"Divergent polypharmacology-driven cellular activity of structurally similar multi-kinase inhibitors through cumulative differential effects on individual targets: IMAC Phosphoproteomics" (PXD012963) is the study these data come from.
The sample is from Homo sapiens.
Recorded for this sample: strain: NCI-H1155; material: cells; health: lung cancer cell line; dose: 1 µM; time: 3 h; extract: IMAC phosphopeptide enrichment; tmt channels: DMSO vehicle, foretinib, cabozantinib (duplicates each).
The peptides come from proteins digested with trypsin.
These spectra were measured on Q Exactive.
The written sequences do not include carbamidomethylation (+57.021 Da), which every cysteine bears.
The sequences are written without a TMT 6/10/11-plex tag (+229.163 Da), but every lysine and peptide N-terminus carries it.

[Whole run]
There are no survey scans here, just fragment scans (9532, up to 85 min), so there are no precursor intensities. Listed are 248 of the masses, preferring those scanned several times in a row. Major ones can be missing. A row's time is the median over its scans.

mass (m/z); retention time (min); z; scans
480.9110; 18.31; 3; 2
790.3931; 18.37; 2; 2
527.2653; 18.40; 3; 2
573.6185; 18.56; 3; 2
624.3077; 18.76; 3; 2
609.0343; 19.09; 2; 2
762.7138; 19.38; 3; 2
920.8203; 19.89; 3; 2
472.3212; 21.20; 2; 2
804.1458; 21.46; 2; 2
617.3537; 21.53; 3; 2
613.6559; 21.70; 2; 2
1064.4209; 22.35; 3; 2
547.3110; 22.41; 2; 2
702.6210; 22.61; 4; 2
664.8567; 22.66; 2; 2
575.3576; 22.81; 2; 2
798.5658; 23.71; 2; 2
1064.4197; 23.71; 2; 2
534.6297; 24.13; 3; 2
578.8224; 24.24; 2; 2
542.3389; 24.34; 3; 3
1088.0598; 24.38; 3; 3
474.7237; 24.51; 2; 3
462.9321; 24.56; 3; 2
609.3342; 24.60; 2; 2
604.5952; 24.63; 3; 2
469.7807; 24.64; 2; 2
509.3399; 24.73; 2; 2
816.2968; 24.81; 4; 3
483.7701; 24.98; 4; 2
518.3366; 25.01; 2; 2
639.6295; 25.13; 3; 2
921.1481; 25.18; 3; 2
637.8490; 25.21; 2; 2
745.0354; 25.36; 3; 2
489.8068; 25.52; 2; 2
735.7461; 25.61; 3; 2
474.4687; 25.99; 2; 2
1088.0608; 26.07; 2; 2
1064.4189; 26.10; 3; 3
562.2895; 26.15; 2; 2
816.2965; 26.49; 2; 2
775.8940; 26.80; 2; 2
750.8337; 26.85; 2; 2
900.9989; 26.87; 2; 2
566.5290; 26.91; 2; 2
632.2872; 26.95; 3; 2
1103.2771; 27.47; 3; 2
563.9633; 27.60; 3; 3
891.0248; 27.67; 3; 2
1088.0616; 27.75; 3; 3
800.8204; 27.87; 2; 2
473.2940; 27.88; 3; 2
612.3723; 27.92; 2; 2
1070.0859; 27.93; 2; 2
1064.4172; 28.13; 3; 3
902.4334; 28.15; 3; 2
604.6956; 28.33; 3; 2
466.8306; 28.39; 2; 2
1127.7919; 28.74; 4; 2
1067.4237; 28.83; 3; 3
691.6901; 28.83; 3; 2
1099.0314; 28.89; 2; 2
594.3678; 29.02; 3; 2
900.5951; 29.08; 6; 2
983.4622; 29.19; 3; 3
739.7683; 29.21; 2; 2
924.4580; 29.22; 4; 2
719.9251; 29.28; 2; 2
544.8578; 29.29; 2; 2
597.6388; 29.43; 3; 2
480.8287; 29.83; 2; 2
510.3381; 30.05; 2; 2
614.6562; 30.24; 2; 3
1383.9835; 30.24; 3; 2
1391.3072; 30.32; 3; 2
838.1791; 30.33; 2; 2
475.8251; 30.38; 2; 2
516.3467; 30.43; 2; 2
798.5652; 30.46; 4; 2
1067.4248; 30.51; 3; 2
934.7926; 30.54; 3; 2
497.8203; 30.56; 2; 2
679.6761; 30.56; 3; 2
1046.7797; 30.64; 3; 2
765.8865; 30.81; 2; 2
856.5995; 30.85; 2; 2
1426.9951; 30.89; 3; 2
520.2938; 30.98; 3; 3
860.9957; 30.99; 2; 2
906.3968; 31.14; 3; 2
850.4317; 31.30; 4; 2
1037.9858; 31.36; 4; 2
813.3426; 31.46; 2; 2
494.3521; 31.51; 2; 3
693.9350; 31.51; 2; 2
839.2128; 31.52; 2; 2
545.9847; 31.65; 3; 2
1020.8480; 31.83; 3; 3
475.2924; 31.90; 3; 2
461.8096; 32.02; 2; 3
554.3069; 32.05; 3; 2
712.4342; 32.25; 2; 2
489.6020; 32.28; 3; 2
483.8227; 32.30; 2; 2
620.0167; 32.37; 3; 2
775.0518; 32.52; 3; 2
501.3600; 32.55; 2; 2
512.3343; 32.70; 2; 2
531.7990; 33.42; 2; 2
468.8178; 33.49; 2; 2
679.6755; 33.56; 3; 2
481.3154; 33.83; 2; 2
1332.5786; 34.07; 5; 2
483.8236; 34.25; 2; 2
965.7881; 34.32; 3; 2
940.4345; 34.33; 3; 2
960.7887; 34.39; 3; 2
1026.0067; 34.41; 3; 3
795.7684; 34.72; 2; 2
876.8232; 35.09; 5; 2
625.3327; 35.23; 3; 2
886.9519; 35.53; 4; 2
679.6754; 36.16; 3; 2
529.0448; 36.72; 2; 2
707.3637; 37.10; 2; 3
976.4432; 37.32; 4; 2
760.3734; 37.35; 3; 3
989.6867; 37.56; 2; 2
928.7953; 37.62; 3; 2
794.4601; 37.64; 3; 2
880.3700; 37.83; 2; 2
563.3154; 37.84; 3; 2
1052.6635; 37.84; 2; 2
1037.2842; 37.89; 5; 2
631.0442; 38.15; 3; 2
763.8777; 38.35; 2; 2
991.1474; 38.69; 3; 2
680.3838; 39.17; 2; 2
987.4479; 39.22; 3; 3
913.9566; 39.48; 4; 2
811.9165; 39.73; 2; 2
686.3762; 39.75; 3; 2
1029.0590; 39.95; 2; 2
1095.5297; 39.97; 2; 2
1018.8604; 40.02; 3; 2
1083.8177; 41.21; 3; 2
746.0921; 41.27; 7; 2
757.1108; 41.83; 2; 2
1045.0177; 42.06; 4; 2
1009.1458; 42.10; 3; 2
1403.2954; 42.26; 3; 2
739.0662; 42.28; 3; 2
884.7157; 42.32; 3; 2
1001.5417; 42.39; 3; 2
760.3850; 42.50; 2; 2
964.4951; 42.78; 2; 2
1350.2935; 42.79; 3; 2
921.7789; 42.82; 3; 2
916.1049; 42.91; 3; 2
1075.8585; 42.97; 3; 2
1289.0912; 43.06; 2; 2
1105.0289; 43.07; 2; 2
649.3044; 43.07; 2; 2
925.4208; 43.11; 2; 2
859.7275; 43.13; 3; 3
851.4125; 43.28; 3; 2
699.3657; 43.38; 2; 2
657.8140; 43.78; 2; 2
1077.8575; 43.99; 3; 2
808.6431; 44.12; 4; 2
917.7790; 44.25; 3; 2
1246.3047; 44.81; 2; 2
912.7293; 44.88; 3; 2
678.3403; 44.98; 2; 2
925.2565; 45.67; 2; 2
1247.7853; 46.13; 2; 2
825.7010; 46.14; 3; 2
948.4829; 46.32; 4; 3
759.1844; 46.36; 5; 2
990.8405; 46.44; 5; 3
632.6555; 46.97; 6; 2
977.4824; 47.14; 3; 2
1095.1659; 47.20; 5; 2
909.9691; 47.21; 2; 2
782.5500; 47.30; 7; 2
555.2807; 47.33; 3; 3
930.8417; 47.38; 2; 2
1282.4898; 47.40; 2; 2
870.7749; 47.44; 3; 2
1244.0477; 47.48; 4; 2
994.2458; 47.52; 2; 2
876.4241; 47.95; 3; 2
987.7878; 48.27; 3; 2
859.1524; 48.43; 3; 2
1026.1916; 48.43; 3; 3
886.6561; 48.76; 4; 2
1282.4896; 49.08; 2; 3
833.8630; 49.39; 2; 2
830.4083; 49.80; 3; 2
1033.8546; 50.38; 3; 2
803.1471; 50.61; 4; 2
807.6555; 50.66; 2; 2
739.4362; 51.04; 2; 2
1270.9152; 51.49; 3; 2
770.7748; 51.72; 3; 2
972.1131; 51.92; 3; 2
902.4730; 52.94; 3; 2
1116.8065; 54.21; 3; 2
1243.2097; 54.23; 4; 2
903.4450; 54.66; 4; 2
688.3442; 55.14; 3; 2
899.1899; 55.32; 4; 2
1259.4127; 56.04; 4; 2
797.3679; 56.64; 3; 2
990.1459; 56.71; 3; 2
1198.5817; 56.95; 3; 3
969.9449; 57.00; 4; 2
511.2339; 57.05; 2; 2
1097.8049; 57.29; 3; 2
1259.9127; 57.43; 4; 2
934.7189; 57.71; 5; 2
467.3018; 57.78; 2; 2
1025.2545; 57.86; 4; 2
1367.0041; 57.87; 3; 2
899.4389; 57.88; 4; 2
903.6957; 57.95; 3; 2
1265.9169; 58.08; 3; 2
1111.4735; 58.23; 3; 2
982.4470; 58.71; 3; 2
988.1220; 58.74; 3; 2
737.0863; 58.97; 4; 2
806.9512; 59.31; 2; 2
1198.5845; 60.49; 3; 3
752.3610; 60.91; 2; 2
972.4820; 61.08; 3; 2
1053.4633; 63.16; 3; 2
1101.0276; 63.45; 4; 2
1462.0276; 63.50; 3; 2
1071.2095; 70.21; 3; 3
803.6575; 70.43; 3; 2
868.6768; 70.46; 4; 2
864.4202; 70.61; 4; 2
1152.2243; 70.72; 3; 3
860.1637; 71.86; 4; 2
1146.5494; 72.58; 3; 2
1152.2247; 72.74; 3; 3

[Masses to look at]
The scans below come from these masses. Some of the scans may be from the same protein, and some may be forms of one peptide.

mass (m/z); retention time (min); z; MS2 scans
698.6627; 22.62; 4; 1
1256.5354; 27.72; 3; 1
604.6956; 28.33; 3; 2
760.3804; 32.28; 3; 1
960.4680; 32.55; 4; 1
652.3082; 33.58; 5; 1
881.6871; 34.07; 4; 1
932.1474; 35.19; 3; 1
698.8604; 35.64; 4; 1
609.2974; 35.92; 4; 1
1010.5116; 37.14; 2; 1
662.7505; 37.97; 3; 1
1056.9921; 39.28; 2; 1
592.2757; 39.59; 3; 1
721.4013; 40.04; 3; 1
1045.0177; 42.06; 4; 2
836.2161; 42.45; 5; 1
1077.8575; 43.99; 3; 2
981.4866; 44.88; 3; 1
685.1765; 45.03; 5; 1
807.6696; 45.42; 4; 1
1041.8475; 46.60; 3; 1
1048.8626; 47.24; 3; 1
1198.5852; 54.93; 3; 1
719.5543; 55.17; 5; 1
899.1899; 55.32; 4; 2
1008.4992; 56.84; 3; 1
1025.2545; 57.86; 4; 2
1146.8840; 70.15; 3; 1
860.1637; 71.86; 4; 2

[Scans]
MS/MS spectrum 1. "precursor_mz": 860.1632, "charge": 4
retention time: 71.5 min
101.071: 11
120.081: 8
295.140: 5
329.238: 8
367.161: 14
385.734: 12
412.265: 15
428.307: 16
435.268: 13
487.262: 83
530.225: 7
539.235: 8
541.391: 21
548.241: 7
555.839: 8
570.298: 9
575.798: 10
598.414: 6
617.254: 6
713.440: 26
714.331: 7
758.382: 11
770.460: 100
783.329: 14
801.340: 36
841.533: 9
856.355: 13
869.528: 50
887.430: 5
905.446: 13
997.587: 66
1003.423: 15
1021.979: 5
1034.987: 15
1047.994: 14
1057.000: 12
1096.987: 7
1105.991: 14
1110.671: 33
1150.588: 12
Peak annotations: y5 at 487.262, y8 +STT[Phospho] at 856.355, y9 +F at 1003.423, b1 +V at 329.238, b2 +V at 428.307, b3 +L at 541.391, b4 +G at 598.414, b5 +D at 713.440, b6 +G at 770.460, b7 +V at 869.528, b8 +Q at 997.587, b9 +L at 1110.671, y6-H3PO4 at 570.298, y8-H3PO4 at 758.382, y9-H3PO4 at 905.446, a7 at 841.533, int(PPGD) at 367.161, int(PPGDY) at 530.225, int(PPGDYS) at 617.254, imm(Q) at 101.071, imm(F) at 120.081
Rank 1: VVLGDGVQLPPGDYSTT[Phospho]PGGTLFSTT[Phospho]PGGTR with an M+1 precursor
Chance of being right: 45%
Alternative assignments: VVLGDGVQLPPGDYS[Phospho]TTPGGTLFSTT[Phospho]PGGTR with an M+1 precursor (15%); VVLGDGVQLPPGDYST[Phospho]TPGGTLFSTT[Phospho]PGGTR with an M+1 precursor (10%); VVLGDGVQLPPGDYSTTPGGT[Phospho]LFSTT[Phospho]PGGTR with an M+1 precursor (10%)
The site of the modification is ambiguous.

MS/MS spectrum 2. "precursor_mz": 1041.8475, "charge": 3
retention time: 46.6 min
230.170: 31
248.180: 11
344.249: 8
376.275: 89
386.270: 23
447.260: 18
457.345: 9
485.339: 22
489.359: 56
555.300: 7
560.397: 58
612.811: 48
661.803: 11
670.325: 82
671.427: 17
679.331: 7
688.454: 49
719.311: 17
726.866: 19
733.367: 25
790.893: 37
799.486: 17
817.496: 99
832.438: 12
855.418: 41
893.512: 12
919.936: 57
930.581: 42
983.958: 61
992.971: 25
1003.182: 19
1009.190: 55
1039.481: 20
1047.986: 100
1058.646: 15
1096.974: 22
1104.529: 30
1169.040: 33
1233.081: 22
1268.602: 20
Peak annotations: y1 +K at 376.275, y2 +I at 489.359, y3 +A at 560.397, y4 +Q at 688.454, y5 +E at 817.496, y6 +I at 930.581, y7 +Q at 1058.646, b1 +R at 386.270, b2 +V at 485.339, b10++ at 661.803, b11++ +D at 719.311, y4-NH3 at 671.427, y5-H2O at 799.486, b7-H3PO4 at 893.512, b7-H3PO4++ at 447.260, b9-H3PO4++ at 555.300, b10-H3PO4++ at 612.811, b11-H3PO4++ at 670.325, b12-H3PO4++ at 726.866, b13-H3PO4++ at 790.893, b14-H3PO4++ at 855.418, b15-H3PO4++ at 919.936, a2 at 457.345, p-H3PO4+++ at 1009.190, tag ion at 230.170
Rank 1: RVPGQGS[Phospho]SEDDLQEEEQIEQAIK
Chance of being right: 95%

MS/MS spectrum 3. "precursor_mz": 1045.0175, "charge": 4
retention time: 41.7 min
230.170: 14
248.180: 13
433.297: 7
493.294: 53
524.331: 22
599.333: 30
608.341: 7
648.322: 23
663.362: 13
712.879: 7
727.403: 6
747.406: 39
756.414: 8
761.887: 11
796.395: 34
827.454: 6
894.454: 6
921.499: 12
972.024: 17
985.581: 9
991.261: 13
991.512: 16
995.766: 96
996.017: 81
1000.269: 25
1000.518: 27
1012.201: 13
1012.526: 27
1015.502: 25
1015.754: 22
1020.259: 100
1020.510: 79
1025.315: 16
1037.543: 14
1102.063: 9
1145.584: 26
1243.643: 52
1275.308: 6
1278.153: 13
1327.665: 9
Peak annotations: y2 +GK at 433.297, y5++ +KQE at 524.331, y8++ +YQD at 727.403, y10++ +SL at 827.454, y12++ +ST at 921.499, y13++ +T at 972.024, y14++ +M at 1037.543, y15++ +E at 1102.063, y16++ +S at 1145.584, y18++ +PV at 1243.643, b8++ at 648.322, b10++ +QV at 761.887, y19-H3PO4++ at 1278.153, b6-H3PO4 at 985.581, b6-H3PO4++ at 493.294, b8-H3PO4++ at 599.333, b9-H3PO4++ at 663.362, b11-H3PO4++ at 796.395, b13-H3PO4++ at 894.454, tag ion at 230.170
Rank 1: SGKQGS[Phospho]PDQVS[Phospho]PVSEMTSTSLYQDKQEGK with an M+2 precursor
Chance of being right: 80%
Alternative assignments: S[Phospho]GKQGSPDQVS[Phospho]PVSEMTSTSLYQDKQEGK with an M+2 precursor (20%)
The site of the modification is ambiguous.

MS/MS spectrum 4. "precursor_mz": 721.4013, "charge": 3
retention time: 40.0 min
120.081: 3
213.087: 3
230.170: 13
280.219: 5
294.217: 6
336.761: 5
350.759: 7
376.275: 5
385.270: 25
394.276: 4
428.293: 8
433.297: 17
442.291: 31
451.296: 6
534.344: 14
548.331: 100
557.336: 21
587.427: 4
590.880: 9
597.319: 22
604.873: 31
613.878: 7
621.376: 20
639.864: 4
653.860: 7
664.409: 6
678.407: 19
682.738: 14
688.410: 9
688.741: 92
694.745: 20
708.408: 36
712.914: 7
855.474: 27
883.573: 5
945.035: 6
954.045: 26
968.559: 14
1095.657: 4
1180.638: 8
Peak annotations: y1 +K at 376.275, y2 +G at 433.297, y3 +T at 534.344, y4 +S at 621.376, y5 +S at 708.408, y6 +F at 855.474, y7 +I at 968.559, y9 +PD at 1180.638, b1 +K at 587.427, b1++ at 294.217, b2++ +L at 350.759, b6++ at 597.319, b7++ +I at 653.860, b3-H3PO4++ at 385.270, b4-H3PO4 at 883.573, b4-H3PO4++ at 442.291, b6-H3PO4 at 1095.657, b6-H3PO4++ at 548.331, b7-H3PO4++ at 604.873, b8-H3PO4++ at 678.407, p-H3PO4+++ at 688.410, int(PD) at 213.087, imm(F) at 120.081, tag ion at 230.170, p-H3PO4+++ isotope at 688.741
Rank 1: KLS[Phospho]NPDIFSSTGK with an M+1 precursor
Chance of being right: 99%

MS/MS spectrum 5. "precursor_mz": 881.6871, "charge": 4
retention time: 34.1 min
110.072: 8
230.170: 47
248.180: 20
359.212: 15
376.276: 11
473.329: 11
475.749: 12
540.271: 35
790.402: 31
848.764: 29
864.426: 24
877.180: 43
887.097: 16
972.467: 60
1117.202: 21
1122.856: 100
Peak annotations: y1 +K at 376.276, y5++ at 475.749, y6++ +E at 540.271, y13++ at 972.467, y16+++ +ENK at 848.764, y17+++ +D at 887.097, b1 +E at 359.212, b6 at 864.426, b10++ at 790.402, p-NH3++++ at 877.180, imm(H) at 110.072, tag ion at 230.170
Rank 1: EFGSVDDENKPIWMHAEEREECK with an M+1 precursor
Chance of being right: 90%

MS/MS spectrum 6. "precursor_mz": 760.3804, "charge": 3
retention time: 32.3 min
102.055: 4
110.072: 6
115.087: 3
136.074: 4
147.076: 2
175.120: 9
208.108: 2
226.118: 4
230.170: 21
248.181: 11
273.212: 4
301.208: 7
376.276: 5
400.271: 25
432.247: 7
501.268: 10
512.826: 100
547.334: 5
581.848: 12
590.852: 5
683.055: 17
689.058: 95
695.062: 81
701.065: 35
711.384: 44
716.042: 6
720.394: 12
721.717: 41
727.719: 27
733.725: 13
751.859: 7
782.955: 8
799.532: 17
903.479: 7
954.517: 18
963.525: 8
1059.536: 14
Peak annotations: y1 +R at 175.120, y5 at 799.532, y5++ at 400.271, y7++ +PQ at 512.826, b1 +A at 301.208, b2 +M at 432.247, y8-H3PO4++ at 547.334, y9-H3PO4++ at 590.852, b3-H3PO4 at 501.268, b7-H3PO4 at 903.479, a1 at 273.212, p-H3PO4+++ at 727.719, tag ion at 230.170
Rank 1: AMS[Phospho]TTSISS[Phospho]PQPGKLR
Chance of being right: 65%
Alternative assignments: AMST[Phospho]TSISS[Phospho]PQPGKLR (10%); AMSTTS[Phospho]ISS[Phospho]PQPGKLR (10%); AMSTT[Phospho]SISS[Phospho]PQPGKLR (5%)
The site of the modification is ambiguous.

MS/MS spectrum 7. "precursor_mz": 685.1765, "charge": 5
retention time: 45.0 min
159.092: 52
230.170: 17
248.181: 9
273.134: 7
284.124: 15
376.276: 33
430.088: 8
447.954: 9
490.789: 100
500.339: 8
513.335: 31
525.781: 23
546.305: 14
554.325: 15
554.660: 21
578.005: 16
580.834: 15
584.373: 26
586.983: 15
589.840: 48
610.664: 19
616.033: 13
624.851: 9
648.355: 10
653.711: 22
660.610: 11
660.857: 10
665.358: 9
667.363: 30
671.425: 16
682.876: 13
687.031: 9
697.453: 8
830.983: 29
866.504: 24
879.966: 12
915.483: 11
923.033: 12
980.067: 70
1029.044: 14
Peak annotations: y1 +K at 376.276, y2 +H at 513.335, y3 +A at 584.373, y4 +I at 697.453, y7++ +PGE at 490.789, y9++ +PT at 589.840, y10++ +W at 682.876, b10++ at 879.966, b10+++ at 586.983, b11++ +A at 915.483, b11+++ at 610.664, b12+++ +I at 648.355, b13++ +N at 1029.044, y6-NH3 at 866.504, y9-H2O++ at 580.834, b7-H3PO4++ at 671.425, b10-H3PO4++ at 830.983, b12-H3PO4++ at 923.033, b13-H3PO4++ at 980.067, int(PGE) at 284.124, imm(W) at 159.092, tag ion at 230.170
Rank 1: KGS[Phospho]KVGDFGDAINWPTPGEIAHK with an M+1 precursor
Chance of being right: 99%

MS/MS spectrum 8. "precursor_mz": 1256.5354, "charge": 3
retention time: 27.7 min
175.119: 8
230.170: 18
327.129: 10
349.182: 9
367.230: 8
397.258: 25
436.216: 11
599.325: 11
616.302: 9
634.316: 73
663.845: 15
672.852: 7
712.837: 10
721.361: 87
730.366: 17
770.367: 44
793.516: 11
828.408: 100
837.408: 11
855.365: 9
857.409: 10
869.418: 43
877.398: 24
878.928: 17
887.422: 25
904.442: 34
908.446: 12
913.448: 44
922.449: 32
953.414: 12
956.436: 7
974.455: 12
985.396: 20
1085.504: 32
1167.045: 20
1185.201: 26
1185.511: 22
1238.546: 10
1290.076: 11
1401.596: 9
Peak annotations: y1 +R at 175.119, y3 +SS at 349.182, y4 +S at 436.216, y6 +PT at 634.316, y9 +PSS[Phospho] at 985.396, b1 +H at 367.230, b8++ at 712.837, b11++ +DVD at 877.398, y6-H2O at 616.302, y9-H3PO4 at 887.422, y10-H3PO4 at 974.455, b3-H3PO4 at 793.516, b3-H3PO4++ at 397.258, b7-H3PO4++ at 599.325, b8-H3PO4++ at 663.845, b9-H3PO4++ at 721.361, b11-H3PO4++ at 828.408, b12-H3PO4++ at 878.928, b13-H3PO4++ at 922.449, b17-H3PO4++ at 1085.504, b18-H3PO4++ at 1167.045, int(PGGD) at 327.129, tag ion at 230.170
Rank 1: HKS[Phospho]GSMEEDVDTSPGGDYYTSPSS[Phospho]PTSSSR with an M+1 precursor
Chance of being right: 85%
Alternative assignments: HKSGS[Phospho]MEEDVDTSPGGDYYTSPSS[Phospho]PTSSSR with an M+1 precursor (5%)
The site of the modification is ambiguous.

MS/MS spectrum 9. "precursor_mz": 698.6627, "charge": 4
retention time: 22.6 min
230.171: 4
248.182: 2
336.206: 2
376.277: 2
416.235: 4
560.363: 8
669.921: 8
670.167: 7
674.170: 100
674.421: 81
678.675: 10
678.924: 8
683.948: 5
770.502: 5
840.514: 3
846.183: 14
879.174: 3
Peak annotations: y1 +K at 376.277, y3 +PS at 560.363, y5 +PL at 770.502, y9++ at 683.948, b2 +AD at 416.235, p-H3PO4++++ at 674.170, tag ion at 230.171, p-H3PO4++++ isotope at 674.421
Rank 1: ADSRES[Phospho]LKPAAKPLPSK
Chance of being right: 45%
Alternative assignments: ADS[Phospho]RESLKPAAKPLPSK (45%)
The site of the modification is ambiguous.

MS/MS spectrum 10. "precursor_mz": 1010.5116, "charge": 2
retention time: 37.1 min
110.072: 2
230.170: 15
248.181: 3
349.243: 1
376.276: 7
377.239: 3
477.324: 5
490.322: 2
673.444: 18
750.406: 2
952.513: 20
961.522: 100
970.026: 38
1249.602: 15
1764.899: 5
Peak annotations: y1 +K at 376.276, y2 +T at 477.324, y4 +PV at 673.444, b1 +F at 377.239, b2 +L at 490.322, b4 +ME at 750.406, b8-H3PO4 at 1249.602, a1 at 349.243, p-H3PO4++ at 961.522, tag ion at 230.170
Rank 1: FLMECRNS[Phospho]PVTK
Chance of being right: 99%

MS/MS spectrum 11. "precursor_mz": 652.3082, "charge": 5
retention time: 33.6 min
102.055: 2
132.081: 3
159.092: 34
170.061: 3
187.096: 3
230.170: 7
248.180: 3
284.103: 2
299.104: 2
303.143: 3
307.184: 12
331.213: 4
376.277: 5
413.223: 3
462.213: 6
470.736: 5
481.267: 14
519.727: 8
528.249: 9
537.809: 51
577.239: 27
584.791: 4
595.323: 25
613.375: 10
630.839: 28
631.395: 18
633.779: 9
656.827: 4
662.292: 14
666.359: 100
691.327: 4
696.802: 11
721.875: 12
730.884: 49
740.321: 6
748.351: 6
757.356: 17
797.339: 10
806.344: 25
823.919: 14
Peak annotations: y1 +K at 376.277, y3++ +ER at 331.213, y6++ +GNE at 481.267, y7++ +L at 537.809, y8++ +D at 595.323, y9++ +A at 630.839, y10++ +A at 666.359, y11++ +E at 730.884, y12++ +W at 823.919, b6++ at 462.213, b7++ +D at 519.727, b8++ +D at 577.239, b9++ +L at 633.779, b10++ +G at 662.292, b13++ +SSN at 806.344, y11-H2O++ at 721.875, b4-H3PO4++ at 307.184, b6-H3PO4++ at 413.223, b7-H3PO4++ at 470.736, b8-H3PO4++ at 528.249, b9-H3PO4++ at 584.791, b11-H3PO4++ at 656.827, b11-H2O++ at 696.802, b12-H2O++ at 740.321, b13-H3PO4++ at 757.356, b13-H2O++ at 797.339, imm(E) at 102.055, imm(W) at 159.092, tag ion at 230.170
Rank 1: RSAS[Phospho]PDDDLGSSNWEAADLGNEERK
Chance of being right: 80%
Alternative assignments: RS[Phospho]ASPDDDLGSSNWEAADLGNEERK (15%)
The site of the modification is ambiguous.

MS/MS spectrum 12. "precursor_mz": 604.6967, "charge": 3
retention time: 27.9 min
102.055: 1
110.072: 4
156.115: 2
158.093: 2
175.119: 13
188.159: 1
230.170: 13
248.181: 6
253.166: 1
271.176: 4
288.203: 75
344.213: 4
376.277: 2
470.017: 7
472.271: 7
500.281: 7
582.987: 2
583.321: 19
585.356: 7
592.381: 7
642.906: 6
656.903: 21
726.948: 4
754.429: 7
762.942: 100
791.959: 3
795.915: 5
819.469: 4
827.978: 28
Peak annotations: y1 +R at 175.119, y2 +L at 288.203, y4 +PD at 500.281, b1 +N at 344.213, b2 +Q at 472.271, b3 +L at 585.356, b6++ +LQK at 592.381, b7++ +E at 656.903, b9++ +PD at 762.942, y1-NH3 at 158.093, y2-NH3 at 271.176, b9-NH3++ at 754.429, imm(E) at 102.055, tag ion at 230.170
Rank 1: NQLLQKEPDLR
Chance of being right: 99%

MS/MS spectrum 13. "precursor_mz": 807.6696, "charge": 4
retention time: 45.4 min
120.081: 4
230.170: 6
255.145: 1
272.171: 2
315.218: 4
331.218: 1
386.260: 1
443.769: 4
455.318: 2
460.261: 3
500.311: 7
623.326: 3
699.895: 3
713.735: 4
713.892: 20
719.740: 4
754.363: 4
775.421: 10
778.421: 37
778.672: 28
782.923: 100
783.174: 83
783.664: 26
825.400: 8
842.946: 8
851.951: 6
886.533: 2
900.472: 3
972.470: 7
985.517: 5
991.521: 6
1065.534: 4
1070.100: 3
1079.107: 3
Peak annotations: y2 +PR at 272.171, y3++ +K at 315.218, y6 +GAE at 886.533, y6++ at 443.769, y7++ +I at 500.311, b1 +T at 331.218, b2 +E at 460.261, b3 +Y at 623.326, b4 +M at 754.363, b5 +A at 825.400, b6 +F at 972.470, b8++ +PK at 713.892, b11++ +PFE at 900.472, y2-NH3 at 255.145, y14-H3PO4++ at 851.951, y16-H3PO4++ at 1079.107, b15-H3PO4++ at 1065.534, p-H3PO4++++ at 782.923, int(PK) at 455.318, imm(F) at 120.081, tag ion at 230.170, p-H3PO4++++ isotope at 783.174
Rank 1: TEYMAFPKPFESSS[Phospho]SIGAEKPR with an M+1 precursor
Chance of being right: 25%
Alternative assignments: TEYMAFPKPFESSSS[Phospho]IGAEKPR with an M+1 precursor (25%); TEYMAFPKPFES[Phospho]SSSIGAEKPR with an M+1 precursor (25%); TEYMAFPKPFESS[Phospho]SSIGAEKPR with an M+1 precursor (25%)
The site of the modification is ambiguous.

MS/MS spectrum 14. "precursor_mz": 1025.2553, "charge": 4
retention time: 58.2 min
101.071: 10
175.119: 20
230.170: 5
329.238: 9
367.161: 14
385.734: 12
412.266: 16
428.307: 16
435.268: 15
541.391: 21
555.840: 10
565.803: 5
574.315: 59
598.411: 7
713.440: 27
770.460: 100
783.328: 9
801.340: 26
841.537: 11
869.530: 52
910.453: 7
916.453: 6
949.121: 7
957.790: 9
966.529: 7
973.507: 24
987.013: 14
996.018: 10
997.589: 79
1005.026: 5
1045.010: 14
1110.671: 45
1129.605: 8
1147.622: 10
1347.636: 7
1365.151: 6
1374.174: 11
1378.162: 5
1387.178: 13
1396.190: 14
Peak annotations: y1 +R at 175.119, y10 at 1147.622, y10++ at 574.315, y19++ at 1045.010, b1 +V at 329.238, b2 +V at 428.307, b3 +L at 541.391, b4 +G at 598.411, b5 +D at 713.440, b6 +G at 770.460, b7 +V at 869.530, b8 +Q at 997.589, b9 +L at 1110.671, y10-H2O at 1129.605, y10-NH3++ at 565.803, y19-H3PO4++ at 996.018, a7 at 841.537, int(PPGD) at 367.161, imm(Q) at 101.071, tag ion at 230.170
Rank 1: VVLGDGVQLPPGDYSTT[Phospho]PGGTLFSTT[Phospho]PGGTRIIYDR with an M+1 precursor
Chance of being right: 30%
Alternative assignments: VVLGDGVQLPPGDYSTT[Phospho]PGGTLFS[Phospho]TTPGGTRIIYDR with an M+1 precursor (15%); VVLGDGVQLPPGDYS[Phospho]TTPGGTLFSTT[Phospho]PGGTRIIYDR with an M+1 precursor (10%); VVLGDGVQLPPGDYSTT[Phospho]PGGT[Phospho]LFSTTPGGTRIIYDR with an M+1 precursor (5%)
The site of the modification is ambiguous.

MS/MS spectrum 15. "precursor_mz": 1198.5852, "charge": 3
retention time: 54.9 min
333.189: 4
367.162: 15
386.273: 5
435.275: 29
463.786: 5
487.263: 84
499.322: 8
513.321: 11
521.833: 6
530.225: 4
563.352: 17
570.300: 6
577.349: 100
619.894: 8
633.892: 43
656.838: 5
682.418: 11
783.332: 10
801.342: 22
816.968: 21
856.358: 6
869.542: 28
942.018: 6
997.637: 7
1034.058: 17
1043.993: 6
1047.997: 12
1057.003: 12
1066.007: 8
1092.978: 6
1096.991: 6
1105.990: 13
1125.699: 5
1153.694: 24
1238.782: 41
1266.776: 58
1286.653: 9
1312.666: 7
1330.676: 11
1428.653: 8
Peak annotations: y3 +GTR at 333.189, y5 +PG at 487.263, y8 +STT[Phospho] at 856.358, y14 at 1428.653, b1 +R at 386.273, b6 at 869.542, b6++ at 435.275, b7++ +G at 463.786, b8++ +V at 513.321, b9 +Q at 1153.694, b9++ at 577.349, b10 +L at 1266.776, b10++ at 633.892, b11++ +P at 682.418, b14++ +PGD at 816.968, b16++ +YS at 942.018, y6-H3PO4 at 570.300, y14-H3PO4 at 1330.676, b18-H3PO4++ at 1034.058, b23-H2O++ at 1286.653, a9 at 1125.699, a10 at 1238.782, int(PPGD) at 367.162, int(PPGDY) at 530.225
Rank 1: RVVLGDGVQLPPGDYSTT[Phospho]PGGTLFSTT[Phospho]PGGTR with an M+1 precursor
Chance of being right: 70%
Alternative assignments: RVVLGDGVQLPPGDYST[Phospho]TPGGTLFSTT[Phospho]PGGTR with an M+1 precursor (5%)
The site of the modification is ambiguous.

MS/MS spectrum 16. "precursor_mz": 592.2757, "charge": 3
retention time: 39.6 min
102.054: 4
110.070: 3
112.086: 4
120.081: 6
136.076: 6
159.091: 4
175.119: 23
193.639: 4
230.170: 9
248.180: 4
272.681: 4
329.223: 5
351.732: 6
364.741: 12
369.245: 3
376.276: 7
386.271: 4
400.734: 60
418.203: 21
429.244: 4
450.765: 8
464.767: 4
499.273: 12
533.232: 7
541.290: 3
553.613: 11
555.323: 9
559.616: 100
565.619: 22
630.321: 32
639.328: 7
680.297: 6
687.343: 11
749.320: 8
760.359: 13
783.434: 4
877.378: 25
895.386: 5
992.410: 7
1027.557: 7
Peak annotations: y1 +R at 175.119, y3 +NE at 418.203, y4 +D at 533.232, y5 +F at 680.297, b1 +R at 386.271, b1++ at 193.639, b4++ +WLD at 400.734, b5++ +G at 429.244, b6++ +A at 464.767, y6-H3PO4 at 749.320, y8-H3PO4 at 877.378, y9-H3PO4 at 992.410, b2-NH3 at 555.323, b4-NH3 at 783.434, b7-H3PO4++ at 499.273, b9-H3PO4++ at 630.321, b10-H3PO4++ at 687.343, p-H3PO4+++ at 559.616, imm(E) at 102.054, imm(R-NH3) at 112.086, imm(F) at 120.081, imm(W) at 159.091, tag ion at 230.170
Rank 1: RWLDGAS[Phospho]FDNER
Chance of being right: 99%

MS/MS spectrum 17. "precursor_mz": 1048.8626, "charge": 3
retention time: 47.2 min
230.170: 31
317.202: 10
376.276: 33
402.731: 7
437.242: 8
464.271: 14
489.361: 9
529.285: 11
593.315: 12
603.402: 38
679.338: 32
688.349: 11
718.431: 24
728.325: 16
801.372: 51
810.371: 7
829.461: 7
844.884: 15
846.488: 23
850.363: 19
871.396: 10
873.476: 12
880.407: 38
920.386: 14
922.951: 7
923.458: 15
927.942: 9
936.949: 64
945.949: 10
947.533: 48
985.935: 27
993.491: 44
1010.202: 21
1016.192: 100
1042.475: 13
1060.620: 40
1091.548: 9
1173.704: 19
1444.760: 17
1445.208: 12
Peak annotations: y1 +K at 376.276, y2 +L at 489.361, y3 +N at 603.402, y4 +D at 718.431, y5 +Q at 846.488, y6 +T at 947.533, y7 +L at 1060.620, y8 +I at 1173.704, b1 +S at 317.202, b2 +F at 464.271, b5++ +PSR at 402.731, b11++ at 728.325, b13++ +ED at 850.363, b16++ +SAL at 985.935, b17++ +I at 1042.475, y5-NH3 at 829.461, b6-H3PO4 at 873.476, b6-H3PO4++ at 437.242, b8-H3PO4++ at 529.285, b9-H3PO4++ at 593.315, b11-H3PO4++ at 679.338, b13-H3PO4++ at 801.372, b14-H3PO4++ at 844.884, b15-H3PO4++ at 880.407, b15-H2O++ at 920.386, b16-H3PO4++ at 936.949, b17-H3PO4++ at 993.491, tag ion at 230.170
Rank 1: SFPSRS[Phospho]PSQGDEDSALILTQDNLK with an M+1 precursor
Chance of being right: 95%

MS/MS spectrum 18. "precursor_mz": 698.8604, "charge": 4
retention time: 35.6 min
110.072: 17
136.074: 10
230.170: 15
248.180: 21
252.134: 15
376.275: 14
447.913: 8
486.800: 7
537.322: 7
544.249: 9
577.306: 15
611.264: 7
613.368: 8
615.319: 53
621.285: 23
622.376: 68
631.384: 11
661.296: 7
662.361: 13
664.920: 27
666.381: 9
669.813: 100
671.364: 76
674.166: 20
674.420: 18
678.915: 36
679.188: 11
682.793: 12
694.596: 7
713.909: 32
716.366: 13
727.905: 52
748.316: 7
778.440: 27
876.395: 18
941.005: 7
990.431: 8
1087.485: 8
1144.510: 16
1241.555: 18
Peak annotations: y6 at 615.319, y7 +T at 716.366, y8 +C at 876.395, y9 +N at 990.431, y10 +P at 1087.485, y10++ at 544.249, y11 +G at 1144.510, y12 +P at 1241.555, y12++ at 621.285, y13++ +P at 669.813, b10++ at 671.364, b10+++ at 447.913, b11++ +I at 727.905, y13-NH3++ at 661.296, b7-H3PO4++ at 486.800, b8-H3PO4++ at 537.322, b8-H2O++ at 577.306, b10-H3PO4++ at 622.376, b10-H2O++ at 662.361, b11-H3PO4++ at 678.915, p-NH3++++ at 694.596, int(PPG) at 252.134, imm(H) at 110.072, tag ion at 230.170
Rank 1: RLS[Phospho]GPLHTLGIPPGPNCTPAQGSR
Chance of being right: 90%

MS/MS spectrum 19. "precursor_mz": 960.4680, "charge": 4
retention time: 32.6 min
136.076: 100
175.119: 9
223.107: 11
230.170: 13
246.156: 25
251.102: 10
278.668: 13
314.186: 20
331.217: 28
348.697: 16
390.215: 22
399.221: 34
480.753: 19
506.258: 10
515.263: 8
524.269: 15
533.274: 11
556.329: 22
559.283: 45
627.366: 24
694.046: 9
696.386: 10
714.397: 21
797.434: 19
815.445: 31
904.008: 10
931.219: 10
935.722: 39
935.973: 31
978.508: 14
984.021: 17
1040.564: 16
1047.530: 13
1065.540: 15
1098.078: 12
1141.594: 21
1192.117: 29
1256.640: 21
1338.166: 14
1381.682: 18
Peak annotations: y1 +R at 175.119, y2 +A at 246.156, y5 +PSE at 559.283, b1 +T at 331.217, b3 +PQ at 556.329, b4 +A at 627.366, b5 +S at 714.397, b6 +T at 815.445, b7 +Y at 978.508, b8 +S at 1065.540, y4-NH3++ at 223.107, y12-H3PO4++ at 904.008, y13-H3PO4++ at 984.021, y14-H3PO4++ at 1040.564, y15-H3PO4++ at 1098.078, y16-H3PO4++ at 1141.594, y17-H3PO4++ at 1192.117, y18-H3PO4++ at 1256.640, y19-H3PO4++ at 1338.166, y20-H3PO4++ at 1381.682, b5-H2O at 696.386, b6-H2O at 797.434, b8-H2O at 1047.530, p-H3PO4++++ at 935.722, int(YS) at 251.102, imm(Y) at 136.076, tag ion at 230.170, p-H3PO4++++ isotope at 935.973
Rank 1: TPQASTYSYETSDLCYTAEKKS[Phospho]PSEAR with an M+1 precursor
Chance of being right: 90%
Alternative assignments: TPQASTYSYETSDLCYT[Phospho]AEKKSPSEAR with an M+1 precursor (10%)
The site of the modification is ambiguous.

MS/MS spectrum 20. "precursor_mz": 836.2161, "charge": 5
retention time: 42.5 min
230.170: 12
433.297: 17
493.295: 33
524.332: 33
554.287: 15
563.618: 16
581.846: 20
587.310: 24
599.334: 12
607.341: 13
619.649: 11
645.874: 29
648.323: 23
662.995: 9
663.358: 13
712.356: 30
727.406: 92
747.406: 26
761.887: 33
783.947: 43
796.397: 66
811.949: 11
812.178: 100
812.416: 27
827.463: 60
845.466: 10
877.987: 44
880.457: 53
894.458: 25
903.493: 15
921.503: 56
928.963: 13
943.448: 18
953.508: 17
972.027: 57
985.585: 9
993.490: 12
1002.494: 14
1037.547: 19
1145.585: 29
Peak annotations: y2 +GK at 433.297, y5++ +KQE at 524.332, y6++ +D at 581.846, y7++ +Q at 645.874, y8++ +Y at 727.406, y9++ +L at 783.947, y10++ +S at 827.463, y11++ +T at 877.987, y12++ +S at 921.503, y13++ +T at 972.027, y14++ +M at 1037.547, y16++ +SE at 1145.585, b8++ at 648.323, b9++ +Q at 712.356, b10++ +V at 761.887, b13++ +S[Phospho]PV at 943.448, b6-H3PO4 at 985.585, b6-H3PO4++ at 493.295, b8-H3PO4++ at 599.334, b9-H3PO4++ at 663.358, b11-H3PO4++ at 796.397, b13-H3PO4++ at 894.458, b15-H3PO4++ at 1002.494, tag ion at 230.170
Rank 1: SGKQGS[Phospho]PDQVS[Phospho]PVSEMTSTSLYQDKQEGK with an M+2 precursor
Chance of being right: 75%
Alternative assignments: S[Phospho]GKQGSPDQVS[Phospho]PVSEMTSTSLYQDKQEGK with an M+2 precursor (25%)
The site of the modification is ambiguous.

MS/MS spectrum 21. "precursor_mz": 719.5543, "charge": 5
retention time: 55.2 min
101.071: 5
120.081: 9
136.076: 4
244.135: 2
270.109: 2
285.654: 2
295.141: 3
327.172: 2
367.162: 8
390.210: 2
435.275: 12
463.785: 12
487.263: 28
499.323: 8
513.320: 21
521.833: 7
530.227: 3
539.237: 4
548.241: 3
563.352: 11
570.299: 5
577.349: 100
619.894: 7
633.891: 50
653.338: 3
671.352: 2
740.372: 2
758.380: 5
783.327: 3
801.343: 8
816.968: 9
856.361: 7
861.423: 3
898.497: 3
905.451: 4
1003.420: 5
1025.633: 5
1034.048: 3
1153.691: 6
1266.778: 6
Peak annotations: y4 at 390.210, y5 +P at 487.263, y5++ at 244.135, y8 +STT[Phospho] at 856.361, y9 +F at 1003.420, b6++ at 435.275, b7++ +G at 463.785, b8 +V at 1025.633, b8++ at 513.320, b9 +Q at 1153.691, b9++ at 577.349, b10 +L at 1266.778, b10++ at 633.891, b14++ at 816.968, b15++ +Y at 898.497, y6-H3PO4 at 570.299, y6-H3PO4++ at 285.654, y7-H3PO4 at 671.352, y8-H3PO4 at 758.380, y9-H3PO4 at 905.451, int(PGD) at 270.109, int(PPGD) at 367.162, int(PPGDY) at 530.227, imm(Q) at 101.071, imm(F) at 120.081, imm(Y) at 136.076
Rank 1: RVVLGDGVQLPPGDYSTT[Phospho]PGGTLFSTT[Phospho]PGGTR with an M+1 precursor
Chance of being right: 50%
Alternative assignments: RVVLGDGVQLPPGDYS[Phospho]TTPGGTLFSTT[Phospho]PGGTR with an M+1 precursor (20%); RVVLGDGVQLPPGDYST[Phospho]TPGGTLFSTT[Phospho]PGGTR with an M+1 precursor (10%); RVVLGDGVQLPPGDYSTTPGGT[Phospho]LFSTT[Phospho]PGGTR with an M+1 precursor (5%)
The site of the modification is ambiguous.

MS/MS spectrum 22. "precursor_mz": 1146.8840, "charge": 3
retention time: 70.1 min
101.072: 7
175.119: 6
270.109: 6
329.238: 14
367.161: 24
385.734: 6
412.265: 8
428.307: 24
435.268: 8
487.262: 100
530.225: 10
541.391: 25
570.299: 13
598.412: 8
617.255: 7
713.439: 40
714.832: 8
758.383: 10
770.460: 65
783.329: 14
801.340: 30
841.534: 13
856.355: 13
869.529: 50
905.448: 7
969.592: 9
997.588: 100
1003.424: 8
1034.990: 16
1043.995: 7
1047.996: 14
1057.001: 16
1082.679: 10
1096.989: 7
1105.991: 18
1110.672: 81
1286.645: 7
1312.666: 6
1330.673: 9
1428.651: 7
Peak annotations: y1 +R at 175.119, y5 at 487.262, y8 +STT[Phospho] at 856.355, y9 +F at 1003.424, y14 at 1428.651, y14++ at 714.832, b1 +V at 329.238, b2 +V at 428.307, b3 +L at 541.391, b4 +G at 598.412, b5 +D at 713.439, b6 +G at 770.460, b7 +V at 869.529, b8 +Q at 997.588, b9 +L at 1110.672, y6-H3PO4 at 570.299, y8-H3PO4 at 758.383, y9-H3PO4 at 905.448, y14-H3PO4 at 1330.673, a7 at 841.534, a8 at 969.592, a9 at 1082.679, int(PGD) at 270.109, int(PPGD) at 367.161, int(PPGDY) at 530.225, int(PPGDYS) at 617.255, imm(Q) at 101.072
Rank 1: VVLGDGVQLPPGDYSTT[Phospho]PGGTLFSTT[Phospho]PGGTR with an M+2 precursor
Chance of being right: 45%
Alternative assignments: VVLGDGVQLPPGDYS[Phospho]TTPGGTLFSTT[Phospho]PGGTR with an M+2 precursor (25%); VVLGDGVQLPPGDY[Phospho]STTPGGTLFSTT[Phospho]PGGTR with an M+2 precursor (20%); VVLGDGVQLPPGDYST[Phospho]TPGGTLFSTT[Phospho]PGGTR with an M+2 precursor (10%)
The site of the modification is ambiguous.

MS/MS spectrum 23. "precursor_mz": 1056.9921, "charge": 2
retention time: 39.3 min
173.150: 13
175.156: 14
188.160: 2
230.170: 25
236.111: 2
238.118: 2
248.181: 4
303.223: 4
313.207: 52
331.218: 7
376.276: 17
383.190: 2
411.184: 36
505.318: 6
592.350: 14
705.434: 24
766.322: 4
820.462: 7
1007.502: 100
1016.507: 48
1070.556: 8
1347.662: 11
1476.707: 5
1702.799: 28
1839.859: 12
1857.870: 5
Peak annotations: y1 +K at 376.276, y2 +E at 505.318, y3 +S at 592.350, y4 +I at 705.434, y5 +D at 820.462, y7 +SY at 1070.556, y10 +GGY at 1347.662, y11 +E at 1476.707, y13 +PE at 1702.799, b1 +T[Phospho] at 411.184, b4 +PEE at 766.322, a1 at 383.190, tag ion at 230.170
Rank 1: T[Phospho]PEEGGYSYDISEK
Chance of being right: 99%

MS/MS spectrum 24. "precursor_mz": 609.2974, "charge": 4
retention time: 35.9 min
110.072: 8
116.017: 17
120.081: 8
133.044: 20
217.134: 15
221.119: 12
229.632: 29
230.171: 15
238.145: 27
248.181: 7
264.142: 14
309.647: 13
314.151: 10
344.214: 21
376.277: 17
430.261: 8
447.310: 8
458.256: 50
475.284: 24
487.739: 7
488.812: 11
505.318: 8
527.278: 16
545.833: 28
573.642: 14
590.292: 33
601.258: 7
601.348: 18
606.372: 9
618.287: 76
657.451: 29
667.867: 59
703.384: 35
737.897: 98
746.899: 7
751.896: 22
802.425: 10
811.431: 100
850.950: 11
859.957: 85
Peak annotations: y1 +K at 376.277, y2 +A at 447.310, y4 +PL at 657.451, y6++ +YR at 488.812, y7++ +N at 545.833, y9++ +DE at 667.867, y10++ +A at 703.384, b1 +N at 344.214, b2 +N at 458.256, b3 +C at 618.287, y8-H2O++ at 601.348, y11-H3PO4++ at 737.897, y12-H3PO4++ at 811.431, y13-H3PO4++ at 859.957, b3-NH3 at 601.258, a2 at 430.261, a3 at 590.292, imm(F) at 120.081, imm(C(cam)) at 133.044, tag ion at 230.171
Rank 1: NNCPFS[Phospho]ADENYRPLAK
Chance of being right: 99%

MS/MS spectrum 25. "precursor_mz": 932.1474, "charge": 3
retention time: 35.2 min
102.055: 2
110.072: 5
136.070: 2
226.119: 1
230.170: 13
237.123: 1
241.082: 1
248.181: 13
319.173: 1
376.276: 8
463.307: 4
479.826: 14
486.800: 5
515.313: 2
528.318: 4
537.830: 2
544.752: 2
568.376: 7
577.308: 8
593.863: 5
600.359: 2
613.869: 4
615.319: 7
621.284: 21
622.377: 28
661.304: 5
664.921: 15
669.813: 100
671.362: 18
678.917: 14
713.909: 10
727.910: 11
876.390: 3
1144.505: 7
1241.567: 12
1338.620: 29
Peak annotations: y3 +GSR at 319.173, y6 +PAQ at 615.319, y8 +CT at 876.390, y11 +GPN at 1144.505, y12 +P at 1241.567, y12++ at 621.284, y13 +P at 1338.620, y13++ at 669.813, b10++ at 671.362, b11++ +I at 727.910, y13-NH3++ at 661.304, b3-H3PO4 at 568.376, b7-H3PO4++ at 486.800, b8-H2O++ at 577.308, b9-H3PO4++ at 593.863, b10-H3PO4++ at 622.377, b11-H3PO4++ at 678.917, imm(H) at 110.072, tag ion at 230.170
Rank 1: RLS[Phospho]GPLHTLGIPPGPNCTPAQGSR with an M+2 precursor
Chance of being right: 90%

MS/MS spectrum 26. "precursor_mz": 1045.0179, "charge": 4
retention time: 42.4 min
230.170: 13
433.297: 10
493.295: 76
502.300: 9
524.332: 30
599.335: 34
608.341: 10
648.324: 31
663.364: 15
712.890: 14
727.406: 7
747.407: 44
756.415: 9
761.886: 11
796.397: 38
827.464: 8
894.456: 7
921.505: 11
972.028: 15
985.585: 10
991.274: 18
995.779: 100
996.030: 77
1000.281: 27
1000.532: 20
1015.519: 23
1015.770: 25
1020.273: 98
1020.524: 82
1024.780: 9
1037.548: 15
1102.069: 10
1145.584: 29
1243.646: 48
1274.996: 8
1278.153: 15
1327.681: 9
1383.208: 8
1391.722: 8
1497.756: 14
Peak annotations: y2 +GK at 433.297, y5++ +KQE at 524.332, y8++ +YQD at 727.406, y10++ +SL at 827.464, y12++ +ST at 921.505, y13++ +T at 972.028, y14++ +M at 1037.548, y15++ +E at 1102.069, y16++ +S at 1145.584, y18++ +PV at 1243.646, b8++ at 648.324, b10++ +QV at 761.886, y19-H3PO4++ at 1278.153, y20-H3PO4++ at 1327.681, y21-H3PO4++ at 1391.722, y23-H3PO4++ at 1497.756, b6-H3PO4 at 985.585, b6-H3PO4++ at 493.295, b8-H3PO4++ at 599.335, b9-H3PO4++ at 663.364, b11-H3PO4++ at 796.397, b13-H3PO4++ at 894.456, tag ion at 230.170
Rank 1: SGKQGS[Phospho]PDQVS[Phospho]PVSEMTSTSLYQDKQEGK with an M+2 precursor
Chance of being right: 70%
Alternative assignments: S[Phospho]GKQGSPDQVS[Phospho]PVSEMTSTSLYQDKQEGK with an M+2 precursor (30%)
The site of the modification is ambiguous.

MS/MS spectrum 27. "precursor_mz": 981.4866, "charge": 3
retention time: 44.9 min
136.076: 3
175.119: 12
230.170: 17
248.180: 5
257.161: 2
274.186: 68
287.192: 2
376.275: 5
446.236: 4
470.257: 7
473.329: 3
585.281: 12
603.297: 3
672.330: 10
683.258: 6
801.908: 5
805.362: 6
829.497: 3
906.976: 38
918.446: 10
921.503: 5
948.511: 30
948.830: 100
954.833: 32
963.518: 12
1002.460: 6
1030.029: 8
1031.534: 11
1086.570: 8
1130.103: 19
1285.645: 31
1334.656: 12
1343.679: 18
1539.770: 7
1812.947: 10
Peak annotations: y1 +R at 175.119, y2 +V at 274.186, y4 +GD at 446.236, y6 +PE at 672.330, y9 +GCI at 1002.460, y12++ +NKE at 801.908, y14 +PI at 1812.947, y14++ at 906.976, y15++ +I at 963.518, y18++ +GYI at 1130.103, b1 +G at 287.192, b4 +NS[Phospho]D at 683.258, y2-NH3 at 257.161, b3-H3PO4 at 470.257, b4-H3PO4 at 585.281, b6-H3PO4 at 805.362, b7-H3PO4 at 918.446, b8-H3PO4 at 1031.534, b13-H3PO4++ at 921.503, b15-H3PO4++ at 1030.029, b16-H3PO4++ at 1086.570, b20-H3PO4++ at 1285.645, imm(Y) at 136.076, tag ion at 230.170
Rank 1: GNS[Phospho]DGYIIPINKEGCIPEGDVR with an M+1 precursor
Chance of being right: 99%

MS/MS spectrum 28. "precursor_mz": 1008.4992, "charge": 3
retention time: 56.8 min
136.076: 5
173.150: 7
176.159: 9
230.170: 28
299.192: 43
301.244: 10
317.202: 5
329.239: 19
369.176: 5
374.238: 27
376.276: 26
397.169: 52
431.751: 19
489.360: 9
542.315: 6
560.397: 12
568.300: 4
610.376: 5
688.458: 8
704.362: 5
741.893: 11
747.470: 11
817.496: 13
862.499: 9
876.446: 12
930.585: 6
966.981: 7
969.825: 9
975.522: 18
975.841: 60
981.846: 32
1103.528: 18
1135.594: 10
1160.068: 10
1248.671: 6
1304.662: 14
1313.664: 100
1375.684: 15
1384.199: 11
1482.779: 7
Peak annotations: y5 at 747.470, y5++ at 374.238, y6 +D at 862.499, y6++ at 431.751, y9 +SAD at 1135.594, y9++ at 568.300, y10 +L at 1248.671, y12 +SF at 1482.779, y12++ at 741.893, y16++ at 966.981, y19++ +GSE at 1103.528, y20++ +I at 1160.068, y23++ +PPL at 1313.664, b1 +S[Phospho] at 397.169, b4 +PPL at 704.362, y23-H2O++ at 1304.662, a1 at 369.176, imm(Y) at 136.076, tag ion at 230.170
Rank 1: S[Phospho]PPLIGSESAYESFLSADDKASGR with an M+1 precursor
Chance of being right: 90%

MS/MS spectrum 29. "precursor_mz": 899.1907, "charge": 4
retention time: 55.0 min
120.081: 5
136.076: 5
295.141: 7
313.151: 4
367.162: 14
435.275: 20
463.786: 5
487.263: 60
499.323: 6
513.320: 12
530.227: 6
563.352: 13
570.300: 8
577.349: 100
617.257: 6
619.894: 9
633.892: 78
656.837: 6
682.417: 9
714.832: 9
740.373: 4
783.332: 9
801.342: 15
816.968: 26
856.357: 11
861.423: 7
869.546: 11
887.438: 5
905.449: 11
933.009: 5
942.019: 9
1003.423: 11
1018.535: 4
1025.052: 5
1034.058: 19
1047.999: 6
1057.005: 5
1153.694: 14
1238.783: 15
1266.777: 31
Peak annotations: y5 at 487.263, y8 +STT[Phospho] at 856.357, y9 +F at 1003.423, y14++ at 714.832, b6 at 869.546, b6++ at 435.275, b7++ +G at 463.786, b8++ +V at 513.320, b9 +Q at 1153.694, b9++ at 577.349, b10 +L at 1266.777, b10++ at 633.892, b11++ +P at 682.417, b14++ +PGD at 816.968, b16++ +YS at 942.019, y6-H3PO4 at 570.300, y9-H3PO4 at 905.449, y10-H3PO4 at 1018.535, b16-H2O++ at 933.009, b18-H3PO4++ at 1034.058, a10 at 1238.783, int(PGGT) at 313.151, int(PPGD) at 367.162, int(PPGDY) at 530.227, int(PPGDYS) at 617.257, imm(F) at 120.081, imm(Y) at 136.076
Rank 1: RVVLGDGVQLPPGDYSTT[Phospho]PGGTLFSTT[Phospho]PGGTR with an M+1 precursor
Chance of being right: 55%
Alternative assignments: RVVLGDGVQLPPGDYS[Phospho]TTPGGTLFSTT[Phospho]PGGTR with an M+1 precursor (15%); RVVLGDGVQLPPGDYST[Phospho]TPGGTLFSTT[Phospho]PGGTR with an M+1 precursor (10%)
The site of the modification is ambiguous.

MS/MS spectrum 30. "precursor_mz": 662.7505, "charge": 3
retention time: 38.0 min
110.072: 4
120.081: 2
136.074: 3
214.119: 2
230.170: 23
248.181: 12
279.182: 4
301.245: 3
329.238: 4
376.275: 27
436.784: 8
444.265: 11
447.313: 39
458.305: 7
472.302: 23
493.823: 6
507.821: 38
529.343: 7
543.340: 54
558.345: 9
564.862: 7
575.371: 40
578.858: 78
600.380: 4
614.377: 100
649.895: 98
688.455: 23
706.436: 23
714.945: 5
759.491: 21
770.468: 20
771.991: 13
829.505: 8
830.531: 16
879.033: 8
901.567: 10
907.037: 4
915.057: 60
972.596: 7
Peak annotations: y1 +K at 376.275, y2 +A at 447.313, y3 +Q at 575.371, y4 +L at 688.455, y5 +A at 759.491, y6 +A at 830.531, y7 +A at 901.567, y8 +A at 972.596, y12++ at 771.991, y13++ +D at 829.505, b1 +V at 329.238, b2 +D at 444.265, b4++ +KA at 436.784, b5++ +A at 472.302, b6++ +A at 507.821, b7++ +A at 543.340, b8++ +A at 578.858, b9++ +A at 614.377, b10++ +A at 649.895, b11++ +L at 706.436, b12++ +Q at 770.468, y3-NH3 at 558.345, a1 at 301.245, int(AAA) at 214.119, tag ion at 230.170
Rank 1: VDKAAAAAAALQAK
Chance of being right: 99%

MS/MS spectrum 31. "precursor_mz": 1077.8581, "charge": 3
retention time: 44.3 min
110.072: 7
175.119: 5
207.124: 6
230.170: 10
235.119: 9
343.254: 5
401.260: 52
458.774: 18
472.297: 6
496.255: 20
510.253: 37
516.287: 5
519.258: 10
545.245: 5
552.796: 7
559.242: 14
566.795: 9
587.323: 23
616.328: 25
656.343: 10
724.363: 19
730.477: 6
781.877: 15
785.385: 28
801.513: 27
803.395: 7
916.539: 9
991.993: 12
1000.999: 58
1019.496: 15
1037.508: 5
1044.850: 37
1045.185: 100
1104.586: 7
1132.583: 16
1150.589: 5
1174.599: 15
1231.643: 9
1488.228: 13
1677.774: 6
Peak annotations: y1 +R at 175.119, y4 +PTK at 730.477, y5 +A at 801.513, y5++ at 401.260, y6 +D at 916.539, y6++ at 458.774, y7++ +D at 516.287, y9 +AE at 1231.643, y9++ at 616.328, y11++ +TD at 724.363, y12++ +D at 781.877, y13 +D at 1677.774, y16++ +PLI at 1000.999, y19++ +PHI at 1174.599, b1 +I at 343.254, b2 +E at 472.297, b3 +D at 587.323, b7++ at 559.242, y16-H2O++ at 991.993, b4-H3PO4 at 656.343, b5-H3PO4 at 785.385, b7-H3PO4 at 1019.496, b7-H3PO4++ at 510.253, b8-H3PO4 at 1132.583, b8-H3PO4++ at 566.795, int(PH-CO) at 207.124, int(PH) at 235.119, imm(H) at 110.072, tag ion at 230.170
Rank 1: IEDS[Phospho]EPHIPLIDDTDAEDDAPTKR with an M+1 precursor
Chance of being right: 99%

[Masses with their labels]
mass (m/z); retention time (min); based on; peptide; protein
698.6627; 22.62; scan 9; ADSRES[Phospho]LKPAAKPLPSK (site uncertain); MAP1B
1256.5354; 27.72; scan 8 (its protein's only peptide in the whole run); HKS[Phospho]GSMEEDVDTSPGGDYYTSPSS[Phospho]PTSSSR with an M+1 precursor (site uncertain); NFIC (rests on one peptide)
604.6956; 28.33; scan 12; NQLLQKEPDLR; SCG2
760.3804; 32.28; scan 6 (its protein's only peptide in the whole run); AMS[Phospho]TTSISS[Phospho]PQPGKLR (site uncertain); DBNL (rests on one peptide)
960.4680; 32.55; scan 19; TPQASTYSYETSDLCYTAEKKS[Phospho]PSEAR with an M+1 precursor (site uncertain); MAP1B
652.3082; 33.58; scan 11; RSAS[Phospho]PDDDLGSSNWEAADLGNEERK (site uncertain); SMAP
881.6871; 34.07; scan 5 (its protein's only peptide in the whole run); EFGSVDDENKPIWMHAEEREECK with an M+1 precursor; KLC1 (rests on one peptide)
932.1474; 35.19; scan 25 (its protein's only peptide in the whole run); RLS[Phospho]GPLHTLGIPPGPNCTPAQGSR with an M+2 precursor; KIF18B (rests on one peptide)
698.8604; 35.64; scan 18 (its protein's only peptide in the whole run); RLS[Phospho]GPLHTLGIPPGPNCTPAQGSR; KIF18B (rests on one peptide)
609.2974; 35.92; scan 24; NNCPFS[Phospho]ADENYRPLAK; PCM1
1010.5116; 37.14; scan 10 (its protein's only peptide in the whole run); FLMECRNS[Phospho]PVTK; EIF4EBP1 (rests on one peptide)
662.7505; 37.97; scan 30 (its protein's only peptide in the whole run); VDKAAAAAAALQAK; RPL4 (rests on one peptide)
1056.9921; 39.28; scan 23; T[Phospho]PEEGGYSYDISEK; MAP1B
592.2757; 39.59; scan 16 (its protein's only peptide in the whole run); RWLDGAS[Phospho]FDNER; UBR5 (rests on one peptide)
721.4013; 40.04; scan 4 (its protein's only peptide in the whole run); KLS[Phospho]NPDIFSSTGK with an M+1 precursor; MAST2 (rests on one peptide)
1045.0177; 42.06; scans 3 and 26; SGKQGS[Phospho]PDQVS[Phospho]PVSEMTSTSLYQDKQEGK with an M+2 precursor (site uncertain); MAP1B
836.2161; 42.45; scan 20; SGKQGS[Phospho]PDQVS[Phospho]PVSEMTSTSLYQDKQEGK with an M+2 precursor (site uncertain); MAP1B
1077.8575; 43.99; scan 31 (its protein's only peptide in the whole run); IEDS[Phospho]EPHIPLIDDTDAEDDAPTKR with an M+1 precursor; ATP2B1 (rests on one peptide)
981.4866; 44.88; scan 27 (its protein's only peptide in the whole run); GNS[Phospho]DGYIIPINKEGCIPEGDVR with an M+1 precursor; ADGRL2 (rests on one peptide)
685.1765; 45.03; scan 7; KGS[Phospho]KVGDFGDAINWPTPGEIAHK with an M+1 precursor; LARP1
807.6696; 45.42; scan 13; TEYMAFPKPFESSS[Phospho]SIGAEKPR with an M+1 precursor (site uncertain); PCM1
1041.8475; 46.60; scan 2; RVPGQGS[Phospho]SEDDLQEEEQIEQAIK; SCG2
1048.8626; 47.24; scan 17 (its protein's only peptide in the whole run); SFPSRS[Phospho]PSQGDEDSALILTQDNLK with an M+1 precursor; MTMR7 (rests on one peptide)
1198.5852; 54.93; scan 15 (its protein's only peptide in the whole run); RVVLGDGVQLPPGDYSTT[Phospho]PGGTLFSTT[Phospho]PGGTR with an M+1 precursor (uncertain); EIF4EBP1, if the peptide is right (rests on one peptide)
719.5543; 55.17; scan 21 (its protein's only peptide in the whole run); RVVLGDGVQLPPGDYSTT[Phospho]PGGTLFSTT[Phospho]PGGTR with an M+1 precursor (site uncertain); EIF4EBP1 (rests on one peptide)
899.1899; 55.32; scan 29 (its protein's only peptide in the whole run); RVVLGDGVQLPPGDYSTT[Phospho]PGGTLFSTT[Phospho]PGGTR with an M+1 precursor (site uncertain); EIF4EBP1 (rests on one peptide)
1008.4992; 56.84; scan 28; S[Phospho]PPLIGSESAYESFLSADDKASGR with an M+1 precursor; MAP1B
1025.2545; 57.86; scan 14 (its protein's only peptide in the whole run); VVLGDGVQLPPGDYSTT[Phospho]PGGTLFSTT[Phospho]PGGTRIIYDR with an M+1 precursor (only a guess); EIF4EBP1, if the peptide is right (rests on one peptide)
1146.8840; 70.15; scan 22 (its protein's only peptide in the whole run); VVLGDGVQLPPGDYSTT[Phospho]PGGTLFSTT[Phospho]PGGTR with an M+2 precursor (site uncertain); EIF4EBP1 (rests on one peptide)
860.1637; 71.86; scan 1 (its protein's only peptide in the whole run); VVLGDGVQLPPGDYSTT[Phospho]PGGTLFSTT[Phospho]PGGTR with an M+1 precursor (only a guess); EIF4EBP1, if the peptide is right (rests on one peptide)

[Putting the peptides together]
- Scans 2 and 12: 2 peptides of Secretogranin-2 (SCG2, P13521). These scans cover residues 33-43 and 526-548 of its 617 residues.
- Scans 3, 9, 19, 20, 23, 26 and 28: 5 peptides of Microtubule-associated protein 1B (MAP1B, P46821). These scans cover residues 539-555, 1400-1423, 1433-1461, 1949-1962 and 2051-2077 of its 2468 residues.
- Scans 10, 21, 22 and 29: 3 peptides of Eukaryotic translation initiation factor 4E-binding protein 1 (EIF4EBP1, Q13541). These scans cover residues 20-51 and 58-69 of its 118 residues. Scans 1, 14 and 15 may belong here too.
- Scans 13 and 24: 2 peptides of Pericentriolar material 1 protein (PCM1, Q15154). These scans cover residues 955-970 and 1174-1195 of its 2024 residues.